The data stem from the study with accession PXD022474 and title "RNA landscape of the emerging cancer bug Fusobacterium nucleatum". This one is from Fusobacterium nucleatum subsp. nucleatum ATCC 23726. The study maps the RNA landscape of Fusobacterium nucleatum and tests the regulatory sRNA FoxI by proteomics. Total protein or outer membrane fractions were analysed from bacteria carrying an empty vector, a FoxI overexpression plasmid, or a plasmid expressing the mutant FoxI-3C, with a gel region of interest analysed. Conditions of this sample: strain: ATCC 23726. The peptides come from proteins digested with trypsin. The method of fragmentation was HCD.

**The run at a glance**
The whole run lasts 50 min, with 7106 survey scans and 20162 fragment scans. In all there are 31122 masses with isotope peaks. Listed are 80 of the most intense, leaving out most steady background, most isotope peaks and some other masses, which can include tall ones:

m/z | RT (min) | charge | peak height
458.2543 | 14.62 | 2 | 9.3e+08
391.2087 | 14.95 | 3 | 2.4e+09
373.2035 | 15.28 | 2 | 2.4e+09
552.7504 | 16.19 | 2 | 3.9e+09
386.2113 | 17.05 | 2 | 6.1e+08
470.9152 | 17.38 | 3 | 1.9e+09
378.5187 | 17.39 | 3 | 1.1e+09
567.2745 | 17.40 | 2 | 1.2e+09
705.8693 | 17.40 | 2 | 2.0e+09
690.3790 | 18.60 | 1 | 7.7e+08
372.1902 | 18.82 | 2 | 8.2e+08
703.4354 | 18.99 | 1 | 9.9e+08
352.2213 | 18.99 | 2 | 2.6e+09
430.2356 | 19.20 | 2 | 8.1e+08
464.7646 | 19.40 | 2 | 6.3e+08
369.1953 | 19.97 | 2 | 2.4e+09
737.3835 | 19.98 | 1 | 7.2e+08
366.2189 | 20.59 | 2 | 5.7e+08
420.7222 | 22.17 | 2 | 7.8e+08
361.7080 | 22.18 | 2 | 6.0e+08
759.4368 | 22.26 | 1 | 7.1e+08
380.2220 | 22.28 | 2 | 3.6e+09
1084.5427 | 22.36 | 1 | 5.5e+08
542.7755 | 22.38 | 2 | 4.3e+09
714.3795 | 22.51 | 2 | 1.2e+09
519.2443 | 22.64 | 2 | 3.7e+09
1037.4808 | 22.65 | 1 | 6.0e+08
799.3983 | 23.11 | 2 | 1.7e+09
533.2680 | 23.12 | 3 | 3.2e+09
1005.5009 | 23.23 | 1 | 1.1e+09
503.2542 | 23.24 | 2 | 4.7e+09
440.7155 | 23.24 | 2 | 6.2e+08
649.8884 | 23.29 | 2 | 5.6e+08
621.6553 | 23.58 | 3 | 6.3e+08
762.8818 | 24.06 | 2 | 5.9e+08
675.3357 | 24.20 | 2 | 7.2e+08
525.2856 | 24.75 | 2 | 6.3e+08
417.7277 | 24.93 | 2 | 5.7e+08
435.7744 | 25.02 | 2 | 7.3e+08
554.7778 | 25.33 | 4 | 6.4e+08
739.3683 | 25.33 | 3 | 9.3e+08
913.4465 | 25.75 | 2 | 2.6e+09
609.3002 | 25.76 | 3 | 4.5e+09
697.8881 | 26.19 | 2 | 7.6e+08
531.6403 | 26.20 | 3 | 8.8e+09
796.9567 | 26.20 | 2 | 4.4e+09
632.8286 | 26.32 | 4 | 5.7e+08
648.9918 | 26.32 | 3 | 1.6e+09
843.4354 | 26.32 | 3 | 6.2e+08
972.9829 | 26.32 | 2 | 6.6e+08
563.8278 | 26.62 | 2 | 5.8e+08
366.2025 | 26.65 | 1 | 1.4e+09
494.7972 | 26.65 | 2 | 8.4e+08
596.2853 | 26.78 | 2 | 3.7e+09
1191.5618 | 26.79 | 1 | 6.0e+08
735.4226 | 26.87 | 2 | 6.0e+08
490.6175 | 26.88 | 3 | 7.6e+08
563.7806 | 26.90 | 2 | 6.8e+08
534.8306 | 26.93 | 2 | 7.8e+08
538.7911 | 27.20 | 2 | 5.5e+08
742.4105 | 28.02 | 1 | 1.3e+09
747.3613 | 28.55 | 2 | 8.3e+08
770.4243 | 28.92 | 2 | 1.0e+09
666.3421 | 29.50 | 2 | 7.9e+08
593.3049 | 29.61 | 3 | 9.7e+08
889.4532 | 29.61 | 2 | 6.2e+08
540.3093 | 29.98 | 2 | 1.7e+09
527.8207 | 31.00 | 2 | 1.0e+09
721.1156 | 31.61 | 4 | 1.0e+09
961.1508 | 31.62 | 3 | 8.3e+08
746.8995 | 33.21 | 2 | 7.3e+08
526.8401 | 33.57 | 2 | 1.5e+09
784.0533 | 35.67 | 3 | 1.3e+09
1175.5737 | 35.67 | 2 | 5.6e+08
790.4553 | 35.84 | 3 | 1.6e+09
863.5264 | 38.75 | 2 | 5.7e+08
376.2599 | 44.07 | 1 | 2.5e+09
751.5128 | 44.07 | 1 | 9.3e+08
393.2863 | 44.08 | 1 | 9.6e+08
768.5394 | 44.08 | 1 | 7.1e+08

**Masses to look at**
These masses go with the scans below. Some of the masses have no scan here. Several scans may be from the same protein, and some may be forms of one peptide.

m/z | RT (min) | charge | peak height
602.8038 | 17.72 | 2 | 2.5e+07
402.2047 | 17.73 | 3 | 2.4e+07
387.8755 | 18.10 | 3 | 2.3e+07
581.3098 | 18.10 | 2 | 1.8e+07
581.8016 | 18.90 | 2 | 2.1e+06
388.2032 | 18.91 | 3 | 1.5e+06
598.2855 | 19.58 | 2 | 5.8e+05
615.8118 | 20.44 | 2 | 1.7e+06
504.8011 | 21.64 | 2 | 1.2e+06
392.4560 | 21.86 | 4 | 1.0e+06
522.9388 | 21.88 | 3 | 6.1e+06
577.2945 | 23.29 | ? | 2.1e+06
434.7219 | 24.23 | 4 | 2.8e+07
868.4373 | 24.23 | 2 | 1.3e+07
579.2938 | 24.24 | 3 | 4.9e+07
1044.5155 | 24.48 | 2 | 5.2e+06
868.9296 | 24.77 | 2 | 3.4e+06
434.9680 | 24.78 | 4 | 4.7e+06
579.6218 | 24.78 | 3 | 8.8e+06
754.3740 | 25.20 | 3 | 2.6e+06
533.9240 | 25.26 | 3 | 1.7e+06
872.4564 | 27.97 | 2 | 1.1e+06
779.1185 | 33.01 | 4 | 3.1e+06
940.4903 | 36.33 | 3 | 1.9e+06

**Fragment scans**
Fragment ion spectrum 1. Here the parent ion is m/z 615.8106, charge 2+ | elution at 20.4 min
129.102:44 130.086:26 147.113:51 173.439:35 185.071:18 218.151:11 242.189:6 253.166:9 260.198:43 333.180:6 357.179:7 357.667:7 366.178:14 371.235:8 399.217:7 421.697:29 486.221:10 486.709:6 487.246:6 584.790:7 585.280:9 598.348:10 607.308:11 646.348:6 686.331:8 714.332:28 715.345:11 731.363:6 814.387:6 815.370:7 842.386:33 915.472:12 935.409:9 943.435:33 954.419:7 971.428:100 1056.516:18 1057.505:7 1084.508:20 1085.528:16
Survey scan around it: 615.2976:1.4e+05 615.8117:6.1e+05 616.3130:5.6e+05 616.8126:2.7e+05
Candidate peptides: {"(+26)-LRC(cam)EEQELK": 0.70}
From: Fructose-1,6-bisphosphatase (glpX, D5RCD7), if the peptide is right
Assigned peaks:
ion	m/z
y1-H2O+	129.102
y1-NH3+	130.086
y1+	147.113
y2-H2O+	242.189
y2+	260.198
b5++	357.667
y3-H2O+	371.235
b6++	421.697
b7++	486.221
b4+	585.280
precursor-NH3++	607.308
y5+	646.348
a5+	686.331
b5+	714.332
a6+	814.387
b6+	842.386
y7+	935.409
a7+	943.435
b7+	971.428
a8+	1056.516
b8+	1084.508

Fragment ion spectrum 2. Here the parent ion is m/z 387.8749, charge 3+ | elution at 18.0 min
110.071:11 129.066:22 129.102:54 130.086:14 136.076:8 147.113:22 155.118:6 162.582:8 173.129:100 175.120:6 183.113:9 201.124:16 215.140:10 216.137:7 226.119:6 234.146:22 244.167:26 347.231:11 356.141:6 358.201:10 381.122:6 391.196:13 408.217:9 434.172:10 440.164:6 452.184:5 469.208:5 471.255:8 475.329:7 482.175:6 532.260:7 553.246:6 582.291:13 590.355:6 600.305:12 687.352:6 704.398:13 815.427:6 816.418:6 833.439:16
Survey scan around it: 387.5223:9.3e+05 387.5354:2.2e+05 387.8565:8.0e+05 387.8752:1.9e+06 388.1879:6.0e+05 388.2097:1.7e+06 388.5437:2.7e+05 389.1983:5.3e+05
Candidate peptides: {"GASLENDKISK": 0.99}
From: Fructose-1,6-bisphosphatase (glpX, D5RCD7)
Assigned peaks:
ion	m/z
b2+	129.066
y1-H2O+	129.102
y1-NH3+	130.086
y1+	147.113
y2-H2O+	216.137
y2+	234.146
y3+	347.231
y7-H2O++	408.217
internal NDKI	471.255
y4+	475.329
y5+	590.355
y6+	704.398
y7-H2O+	815.427
y7-NH3+	816.418
y7+	833.439

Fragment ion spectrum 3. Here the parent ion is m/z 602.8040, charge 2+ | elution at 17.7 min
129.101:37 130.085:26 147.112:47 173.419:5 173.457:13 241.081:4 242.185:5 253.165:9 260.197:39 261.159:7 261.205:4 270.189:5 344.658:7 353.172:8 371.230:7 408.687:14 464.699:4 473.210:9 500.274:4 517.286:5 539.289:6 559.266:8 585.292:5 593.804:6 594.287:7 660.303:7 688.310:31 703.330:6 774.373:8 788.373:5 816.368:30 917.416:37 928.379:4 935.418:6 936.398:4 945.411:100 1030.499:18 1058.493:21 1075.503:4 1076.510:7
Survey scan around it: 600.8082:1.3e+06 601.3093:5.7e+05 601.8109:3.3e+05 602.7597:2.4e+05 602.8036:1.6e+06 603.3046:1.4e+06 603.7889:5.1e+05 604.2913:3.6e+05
Candidate peptides: {"LRC(cam)EEQELK": 0.99}
From: Fructose-1,6-bisphosphatase (glpX, D5RCD7)
Assigned peaks:
ion	m/z
y1-H2O+	129.101
y1-NH3+	130.085
y1+	147.112
y2-H2O+	242.185
b2-NH3+	253.165
y2+	260.197
b5++	344.658
y3-H2O+	371.230
b6++	408.687
b7-NH3++	464.699
b7++	473.210
y4-NH3+	500.274
b4+	559.266
precursor-H2O++	593.804
precursor-NH3++	594.287
b5+	688.310
a6+	788.373
b6+	816.368
a7+	917.416
b7-NH3+	928.379
y7+	935.418
b7+	945.411
a8+	1030.499
b8+	1058.493

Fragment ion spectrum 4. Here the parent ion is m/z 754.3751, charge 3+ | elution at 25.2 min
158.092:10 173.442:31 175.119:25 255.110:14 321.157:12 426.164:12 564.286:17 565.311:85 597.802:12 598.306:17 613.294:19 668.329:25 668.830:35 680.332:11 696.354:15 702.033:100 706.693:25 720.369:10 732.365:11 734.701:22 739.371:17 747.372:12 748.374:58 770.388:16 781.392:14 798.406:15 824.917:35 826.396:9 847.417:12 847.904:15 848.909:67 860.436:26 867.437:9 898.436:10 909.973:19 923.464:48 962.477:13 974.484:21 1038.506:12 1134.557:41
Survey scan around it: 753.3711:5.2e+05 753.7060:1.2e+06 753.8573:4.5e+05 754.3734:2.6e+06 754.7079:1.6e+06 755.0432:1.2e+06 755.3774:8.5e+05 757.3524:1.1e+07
Candidate peptides: {"DREVTPAW(ox)RPNGSVDVQYR": 0.35}
From: a variant or close relative of Major outer membrane protein (HMPREF0397_1003, D5RCR8), if the peptide is right
Assigned peaks:
ion	m/z
y1-NH3+	158.092
y1+	175.119
b2-NH3+	255.110
y2-NH3+	321.157
b9++	564.286
y4+	565.311
y5+	680.332
precursor-H2O+++	748.374
b15++	848.909
b16++	898.436
y8+	923.464
b17++	962.477
y10+	1134.557

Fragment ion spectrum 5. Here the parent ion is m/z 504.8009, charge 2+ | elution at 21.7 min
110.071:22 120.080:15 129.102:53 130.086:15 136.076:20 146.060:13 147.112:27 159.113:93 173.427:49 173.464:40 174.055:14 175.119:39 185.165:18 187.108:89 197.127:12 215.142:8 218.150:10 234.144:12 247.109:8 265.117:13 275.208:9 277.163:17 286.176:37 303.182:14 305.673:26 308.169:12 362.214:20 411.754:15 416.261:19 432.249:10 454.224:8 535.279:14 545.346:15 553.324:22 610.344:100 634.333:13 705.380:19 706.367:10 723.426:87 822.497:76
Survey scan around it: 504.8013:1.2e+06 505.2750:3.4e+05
Candidate peptides: {"SVVLGHIQR": 0.99}
From: ATP-dependent 6-phosphofructokinase (pfkA, Q8RG98)
Assigned peaks:
ion	m/z
imm(H)	110.071
a2+	159.113
y1+	175.119
b2+	187.108
y4++	277.163
b3+	286.176
y2+	303.182
y5++	305.673
internal LGH	308.169
y6++	362.214
y7++	411.754
y3+	416.261
y4+	553.324
y5+	610.344
y6+	723.426
y7+	822.497

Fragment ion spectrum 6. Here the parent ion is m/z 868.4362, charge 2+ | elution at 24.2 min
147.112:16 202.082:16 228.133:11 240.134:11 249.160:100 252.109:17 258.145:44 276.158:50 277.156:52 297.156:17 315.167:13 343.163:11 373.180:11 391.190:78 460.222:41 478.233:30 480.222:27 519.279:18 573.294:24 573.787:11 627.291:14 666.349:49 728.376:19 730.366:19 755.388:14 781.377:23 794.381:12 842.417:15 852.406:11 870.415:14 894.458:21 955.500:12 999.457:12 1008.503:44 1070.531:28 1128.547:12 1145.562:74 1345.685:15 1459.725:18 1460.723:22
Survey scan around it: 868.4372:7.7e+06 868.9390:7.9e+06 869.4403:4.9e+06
Candidate peptides: {"YINSIHNLDFKDEK": 0.99}
From: Fructose-1,6-bisphosphatase (glpX, D5RCD7)
Assigned peaks:
ion	m/z
y1+	147.112
internal NS	202.082
internal IN	228.133
a2+	249.160
internal HN	252.109
y2-H2O+	258.145
y2+	276.158
b2+	277.156
internal INS-H2O	297.156
internal INS	315.167
internal NLD	343.163
b4-H2O+	460.222
b4+	478.233
internal HNLD	480.222
y4+	519.279
y5+	666.349
b6+	728.376
y12++	730.366
y6+	781.377
b7+	842.417
y7+	894.458
b8+	955.500
y8+	1008.503
b9+	1070.531
y9-NH3+	1128.547
y9+	1145.562
b11+	1345.685
y12+	1459.725
b12+	1460.723

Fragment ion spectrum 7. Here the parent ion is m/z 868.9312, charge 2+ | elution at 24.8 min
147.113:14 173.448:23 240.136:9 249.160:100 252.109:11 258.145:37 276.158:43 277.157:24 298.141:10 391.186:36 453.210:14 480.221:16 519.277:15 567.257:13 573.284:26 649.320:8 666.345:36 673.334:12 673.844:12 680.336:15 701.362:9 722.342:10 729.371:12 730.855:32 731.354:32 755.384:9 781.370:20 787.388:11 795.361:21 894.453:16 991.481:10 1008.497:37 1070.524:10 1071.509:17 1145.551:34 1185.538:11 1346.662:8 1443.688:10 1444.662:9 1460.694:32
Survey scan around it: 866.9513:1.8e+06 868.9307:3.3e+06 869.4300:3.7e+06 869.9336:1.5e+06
Compared with scan 6, this peptide measures about 0.99 Da heavier. Recurring here: scan 6's y1+, y2+, y4+, y5+, y6+, y7+, y8+ and y9+. Shifted by that mass, divided by the ion's charge: that scan's b6+ to 729.371, b9+ to 1071.509, b11+ to 1346.662, y12+ to 1460.694, y12++ to 730.855.
Candidate peptides: {"YIN(deam)SIHNLDFKDEK": 0.95}
From: Fructose-1,6-bisphosphatase (glpX, D5RCD7)
Assigned peaks:
ion	m/z
y1+	147.113
a2+	249.160
internal HN	252.109
y2-H2O+	258.145
y2+	276.158
b2+	277.157
y3+	391.186
internal N(deam)SIH	453.210
internal HNLD	480.221
y4+	519.277
y9++	573.284
y5-NH3+	649.320
y5+	666.345
y11++	673.334
b11++	673.844
a6+	701.362
b12-H2O++	722.342
b6+	729.371
y12++	730.855
b12++	731.354
y6+	781.370
y13++	787.388
y7+	894.453
y8-NH3+	991.481
y8+	1008.497
b9+	1071.509
y9+	1145.551
b11+	1346.662
b12-H2O+	1443.688
b12-NH3+	1444.662
y12+	1460.694

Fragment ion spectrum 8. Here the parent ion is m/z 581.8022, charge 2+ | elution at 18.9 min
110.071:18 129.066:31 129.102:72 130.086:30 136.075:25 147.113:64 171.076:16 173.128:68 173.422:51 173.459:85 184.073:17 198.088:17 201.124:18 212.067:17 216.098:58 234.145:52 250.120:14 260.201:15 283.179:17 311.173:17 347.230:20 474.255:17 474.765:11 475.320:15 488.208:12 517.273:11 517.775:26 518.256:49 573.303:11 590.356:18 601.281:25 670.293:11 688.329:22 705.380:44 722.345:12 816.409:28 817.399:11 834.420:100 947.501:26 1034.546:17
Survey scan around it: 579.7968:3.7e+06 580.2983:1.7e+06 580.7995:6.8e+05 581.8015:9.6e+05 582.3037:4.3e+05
Against scan 2, this peptide measures about 0.99 Da heavier. The peaks in common include that scan's b2+, y1+, y2+, y3+, y4+ and y5+. Moved by the same mass: that scan's y6+ to 705.380, y7+ to 834.420.
Candidate peptides: {"GASLEN(deam)DKISK": 0.99}
From: Fructose-1,6-bisphosphatase (glpX, D5RCD7)
Assigned peaks:
ion	m/z
b2+	129.066
y1-H2O+	129.102
y1-NH3+	130.086
y1+	147.113
internal SL-CO	173.128
b3-H2O+	198.088
internal SL	201.124
b3+	216.098
y2+	234.145
b4-H2O+	311.173
y3+	347.230
y8++	474.255
y4+	475.320
y9++	517.775
y5+	590.356
y6+	705.380
y7-H2O+	816.409
y7-NH3+	817.399
y7+	834.420
y8+	947.501
y9+	1034.546

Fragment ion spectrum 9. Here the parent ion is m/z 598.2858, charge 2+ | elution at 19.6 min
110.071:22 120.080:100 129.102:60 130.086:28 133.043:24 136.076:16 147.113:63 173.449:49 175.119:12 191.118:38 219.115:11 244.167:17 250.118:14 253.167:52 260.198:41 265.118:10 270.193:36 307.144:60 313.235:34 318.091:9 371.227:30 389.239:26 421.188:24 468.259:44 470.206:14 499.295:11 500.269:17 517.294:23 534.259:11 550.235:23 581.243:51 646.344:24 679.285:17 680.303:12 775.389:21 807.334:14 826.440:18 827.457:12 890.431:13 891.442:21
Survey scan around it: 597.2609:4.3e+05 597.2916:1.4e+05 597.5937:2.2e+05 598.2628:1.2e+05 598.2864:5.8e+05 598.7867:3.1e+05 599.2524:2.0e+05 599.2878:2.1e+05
Relative to scan 3, the neutral mass is about 9.04 Da lighter. Shared peaks include that scan's y1+ and y2+. Moved by the same mass: scan 3's b4+ to 550.235, b5+ to 679.285, b6+ to 807.334.
Candidate peptides: {"LRC(triox)EEQELK": 0.90}
From: Fructose-1,6-bisphosphatase (glpX, D5RCD7)
Assigned peaks:
ion	m/z
y1-H2O+	129.102
y1-NH3+	130.086
y1+	147.113
b2-NH3+	253.167
y2+	260.198
b2+	270.193
y3-H2O+	371.227
y3+	389.239
b3+	421.188
y4-H2O+	499.295
y4-NH3+	500.269
y4+	517.294
b4+	550.235
y5+	646.344
b5+	679.285
y6+	775.389
b6+	807.334

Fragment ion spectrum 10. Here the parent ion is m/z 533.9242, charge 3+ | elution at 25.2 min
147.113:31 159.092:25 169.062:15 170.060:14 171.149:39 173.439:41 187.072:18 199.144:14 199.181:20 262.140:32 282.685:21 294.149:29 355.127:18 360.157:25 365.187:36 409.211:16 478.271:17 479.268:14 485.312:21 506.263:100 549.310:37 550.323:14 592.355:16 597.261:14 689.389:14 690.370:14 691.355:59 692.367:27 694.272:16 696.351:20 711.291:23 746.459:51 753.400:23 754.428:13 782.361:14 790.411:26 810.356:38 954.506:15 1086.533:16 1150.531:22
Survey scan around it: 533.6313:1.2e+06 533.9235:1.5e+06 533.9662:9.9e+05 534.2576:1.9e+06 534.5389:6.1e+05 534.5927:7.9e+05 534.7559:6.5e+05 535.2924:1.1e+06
Candidate peptides: {"WAGHDSGVVGQPFS(fo)K": 0.40}
From: a variant or close relative of Major outer membrane protein (HMPREF0397_1003, D5RCR8), if the peptide is right
Assigned peaks:
ion	m/z
y1+	147.113
imm(W)	159.092
y2+	262.140
internal PFS(fo)	360.157
y3+	409.211
y4+	506.263
b7+	711.291
a8+	782.361
y7+	790.411
b8+	810.356

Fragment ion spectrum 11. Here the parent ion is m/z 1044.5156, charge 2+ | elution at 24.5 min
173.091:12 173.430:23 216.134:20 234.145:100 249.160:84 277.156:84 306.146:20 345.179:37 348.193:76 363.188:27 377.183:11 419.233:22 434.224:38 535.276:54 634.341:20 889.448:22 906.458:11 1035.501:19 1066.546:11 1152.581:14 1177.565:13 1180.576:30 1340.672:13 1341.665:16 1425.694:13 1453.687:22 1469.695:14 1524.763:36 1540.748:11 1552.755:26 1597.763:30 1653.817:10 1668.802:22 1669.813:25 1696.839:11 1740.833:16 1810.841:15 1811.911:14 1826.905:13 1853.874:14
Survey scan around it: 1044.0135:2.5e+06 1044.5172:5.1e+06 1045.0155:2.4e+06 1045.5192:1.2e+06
Candidate peptides: {"LYAAAGAEYRNW(kyn)AVNAESK": 0.85}
From: a variant or close relative of Major outer membrane protein (HMPREF0397_1003, D5RCR8)
Assigned peaks:
ion	m/z
y2-H2O+	216.134
y2+	234.145
a2+	249.160
b2+	277.156
internal YAA	306.146
y3-H2O+	345.179
b3+	348.193
y3+	363.188
internal YAAA	377.183
b4+	419.233
y4+	434.224
precursor-H2O++	1035.501
b10+	1066.546
a11+	1152.581
b11+	1180.576
y11+	1341.665
y12-NH3+	1453.687
b14+	1540.748
y15+	1669.813
y16+	1740.833

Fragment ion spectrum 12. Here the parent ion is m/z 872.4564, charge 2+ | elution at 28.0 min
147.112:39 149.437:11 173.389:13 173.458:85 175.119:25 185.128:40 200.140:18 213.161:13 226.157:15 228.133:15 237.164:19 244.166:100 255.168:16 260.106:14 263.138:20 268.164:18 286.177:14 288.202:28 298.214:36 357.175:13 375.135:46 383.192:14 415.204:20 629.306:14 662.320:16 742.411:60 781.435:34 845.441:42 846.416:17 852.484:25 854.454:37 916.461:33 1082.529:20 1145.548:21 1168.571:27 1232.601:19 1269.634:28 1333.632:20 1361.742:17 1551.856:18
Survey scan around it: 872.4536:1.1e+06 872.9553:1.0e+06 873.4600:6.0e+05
Candidate peptides: {"LAILTSGGDAPGM(ox)NAAIR": 0.90}
From: ATP-dependent 6-phosphofructokinase (pfkA, Q8RG98)
Assigned peaks:
ion	m/z
y1+	175.119
b2+	185.128
y2+	288.202
b3+	298.214
y8-CH4SO+	781.435
y8+	845.441
y9+	916.461
y12+	1145.548
y13-CH4SO+	1168.571
y14+	1333.632

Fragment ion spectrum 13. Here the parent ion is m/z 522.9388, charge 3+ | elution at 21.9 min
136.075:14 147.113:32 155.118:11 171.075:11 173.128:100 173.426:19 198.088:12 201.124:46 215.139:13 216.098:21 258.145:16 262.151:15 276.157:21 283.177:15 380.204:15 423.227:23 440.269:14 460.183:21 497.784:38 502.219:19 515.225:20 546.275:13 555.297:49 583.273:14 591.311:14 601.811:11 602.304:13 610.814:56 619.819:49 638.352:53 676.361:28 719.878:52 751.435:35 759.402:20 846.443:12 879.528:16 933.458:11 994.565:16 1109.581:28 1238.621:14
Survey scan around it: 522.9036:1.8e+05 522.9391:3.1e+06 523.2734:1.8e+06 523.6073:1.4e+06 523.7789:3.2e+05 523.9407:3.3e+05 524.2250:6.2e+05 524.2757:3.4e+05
Compared with scan 8, the neutral mass is about 404.20 Da heavier. Shared peaks include that scan's b3+ and y1+. Shifted by that mass: scan 8's y2+ to 638.352 (y5+ here), y3+ to 751.435 (y6+ here), y4+ to 879.528 (y7+ here), y5+ to 994.565 (y8+ here), y6+ to 1109.581 (y9+ here).
Candidate peptides: {"GASLEN(deam)DKISKFEK": 0.99}
From: Fructose-1,6-bisphosphatase (glpX, D5RCD7)
Assigned peaks:
ion	m/z
y1+	147.113
internal SL-CO	173.128
b3-H2O+	198.088
internal SL	201.124
b3+	216.098
y2-H2O+	258.145
y2+	276.157
y3+	423.227
y7++	440.269
y8++	497.784
y9++	555.297
y10-H2O++	610.814
y10++	619.819
y5+	638.352
y11++	676.361
y12++	719.878
y6+	751.435
y7+	879.528
y8+	994.565
y9+	1109.581
y10+	1238.621

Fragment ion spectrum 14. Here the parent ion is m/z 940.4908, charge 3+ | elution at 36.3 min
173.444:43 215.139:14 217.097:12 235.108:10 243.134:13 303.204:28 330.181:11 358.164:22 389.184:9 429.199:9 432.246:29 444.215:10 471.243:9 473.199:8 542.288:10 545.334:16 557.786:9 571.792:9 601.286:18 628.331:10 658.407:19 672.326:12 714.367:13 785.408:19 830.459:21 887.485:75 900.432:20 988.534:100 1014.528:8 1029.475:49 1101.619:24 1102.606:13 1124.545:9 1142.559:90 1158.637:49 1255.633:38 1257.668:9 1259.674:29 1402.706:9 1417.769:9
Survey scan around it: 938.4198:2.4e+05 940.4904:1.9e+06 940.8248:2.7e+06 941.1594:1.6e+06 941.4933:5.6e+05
Candidate peptides: {"LEDLAKDDEIIFSATGITGGDLLEGVK": 0.99}
From: Fructose-1,6-bisphosphatase (glpX, D5RCD7)
Assigned peaks:
ion	m/z
a2+	215.139
internal FS-H2O	217.097
internal FS	235.108
b2+	243.134
y3+	303.204
b3+	358.164
internal EDLA	429.199
y4+	432.246
b4+	471.243
b5+	542.288
y5+	545.334
b10++	571.792
b11++	628.331
y6+	658.407
b7+	785.408
y8+	830.459
y9+	887.485
b8+	900.432
y10+	988.534
b9+	1029.475
y11+	1101.619
b10-H2O+	1124.545
b10+	1142.559
y12+	1158.637
b11+	1255.633
y13+	1259.674
b12+	1402.706
y15+	1417.769

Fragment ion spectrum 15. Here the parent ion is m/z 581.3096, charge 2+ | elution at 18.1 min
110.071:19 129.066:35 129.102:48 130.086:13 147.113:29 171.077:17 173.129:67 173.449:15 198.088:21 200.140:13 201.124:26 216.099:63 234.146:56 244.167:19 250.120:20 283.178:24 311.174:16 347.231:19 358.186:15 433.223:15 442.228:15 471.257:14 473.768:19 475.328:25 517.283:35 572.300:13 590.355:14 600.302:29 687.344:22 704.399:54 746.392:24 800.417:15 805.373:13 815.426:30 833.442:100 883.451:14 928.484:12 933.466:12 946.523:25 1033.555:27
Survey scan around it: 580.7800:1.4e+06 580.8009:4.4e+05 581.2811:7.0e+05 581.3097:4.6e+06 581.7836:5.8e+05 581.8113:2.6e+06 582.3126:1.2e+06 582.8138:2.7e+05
Same neutral mass as scan 2, at another charge and at about the same time. The peaks in common include scan 2's b2+, y1+, y2+, y3+, y4+, y5+, y6+ and y7+.
Candidate peptides: {"GASLENDKISK": 0.99}
From: Fructose-1,6-bisphosphatase (glpX, D5RCD7)
Assigned peaks:
ion	m/z
b2+	129.066
y1-H2O+	129.102
y1-NH3+	130.086
y1+	147.113
internal SL-CO	173.129
b3-H2O+	198.088
internal SL	201.124
b3+	216.099
y2+	234.146
b4-H2O+	311.174
y3+	347.231
internal NDKI	471.257
y8++	473.768
y4+	475.328
y9++	517.283
precursor-H2O++	572.300
y5+	590.355
y6+	704.399
y7-H2O+	815.426
y7+	833.442
b9+	928.484
y8+	946.523
y9+	1033.555

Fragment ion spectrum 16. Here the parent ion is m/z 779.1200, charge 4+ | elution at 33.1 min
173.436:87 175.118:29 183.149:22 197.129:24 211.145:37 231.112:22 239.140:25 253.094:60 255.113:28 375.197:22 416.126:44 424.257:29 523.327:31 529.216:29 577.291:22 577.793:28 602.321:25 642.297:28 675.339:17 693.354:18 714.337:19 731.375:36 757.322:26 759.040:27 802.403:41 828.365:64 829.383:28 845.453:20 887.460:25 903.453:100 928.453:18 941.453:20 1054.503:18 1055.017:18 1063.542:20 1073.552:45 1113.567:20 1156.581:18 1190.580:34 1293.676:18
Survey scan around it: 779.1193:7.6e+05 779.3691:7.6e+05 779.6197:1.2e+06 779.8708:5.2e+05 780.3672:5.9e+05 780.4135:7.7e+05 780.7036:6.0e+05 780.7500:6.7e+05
Candidate peptides: no peptide assigned

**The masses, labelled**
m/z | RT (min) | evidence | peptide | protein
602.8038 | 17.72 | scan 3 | LRC(cam)EEQELK | glpX
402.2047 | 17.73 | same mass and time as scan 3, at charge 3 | LRC(cam)EEQELK | glpX
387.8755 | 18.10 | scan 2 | GASLENDKISK | glpX
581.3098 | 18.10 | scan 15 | GASLENDKISK | glpX
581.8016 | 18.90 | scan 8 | GASLEN(deam)DKISK | glpX
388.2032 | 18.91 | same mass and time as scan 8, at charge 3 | GASLEN(deam)DKISK | glpX
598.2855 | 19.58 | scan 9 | LRC(triox)EEQELK | glpX
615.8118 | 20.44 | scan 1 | (+26)-LRC(cam)EEQELK (uncertain) | glpX, if the peptide is right
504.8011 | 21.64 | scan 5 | SVVLGHIQR | pfkA
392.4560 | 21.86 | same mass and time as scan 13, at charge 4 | GASLEN(deam)DKISKFEK | glpX
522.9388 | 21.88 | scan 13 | GASLEN(deam)DKISKFEK | glpX
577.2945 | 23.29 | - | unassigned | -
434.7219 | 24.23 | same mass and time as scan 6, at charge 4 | YINSIHNLDFKDEK | glpX
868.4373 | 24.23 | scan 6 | YINSIHNLDFKDEK | glpX
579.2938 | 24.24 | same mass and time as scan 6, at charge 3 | YINSIHNLDFKDEK | glpX
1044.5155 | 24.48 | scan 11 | LYAAAGAEYRNW(kyn)AVNAESK | a variant or close relative of Major outer membrane protein (D5RCR8)
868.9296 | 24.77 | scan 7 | YIN(deam)SIHNLDFKDEK | glpX
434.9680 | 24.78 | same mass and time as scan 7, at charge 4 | YIN(deam)SIHNLDFKDEK | glpX
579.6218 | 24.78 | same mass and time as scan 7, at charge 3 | YIN(deam)SIHNLDFKDEK | glpX
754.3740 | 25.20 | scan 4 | DREVTPAW(ox)RPNGSVDVQYR (only a guess) | a variant or close relative of Major outer membrane protein (D5RCR8), if the peptide is right
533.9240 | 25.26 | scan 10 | WAGHDSGVVGQPFS(fo)K (only a guess) | a variant or close relative of Major outer membrane protein (D5RCR8), if the peptide is right
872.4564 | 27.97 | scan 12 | LAILTSGGDAPGM(ox)NAAIR | pfkA
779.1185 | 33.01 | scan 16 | unassigned | -
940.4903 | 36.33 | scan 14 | LEDLAKDDEIIFSATGITGGDLLEGVK | glpX

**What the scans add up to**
- Scans 2, 3, 6, 7, 8, 9, 13, 14 and 15: 5 peptides of Fructose-1,6-bisphosphatase (glpX, D5RCD7). These scans cover residues 250-272, 279-305 and 327-340 of its 346 residues. Scan 1 may belong here too.
- Scans 5 and 12: 2 peptides of ATP-dependent 6-phosphofructokinase (pfkA, Q8RG98). These scans cover residues 5-22 and 246-254 of its 322 residues.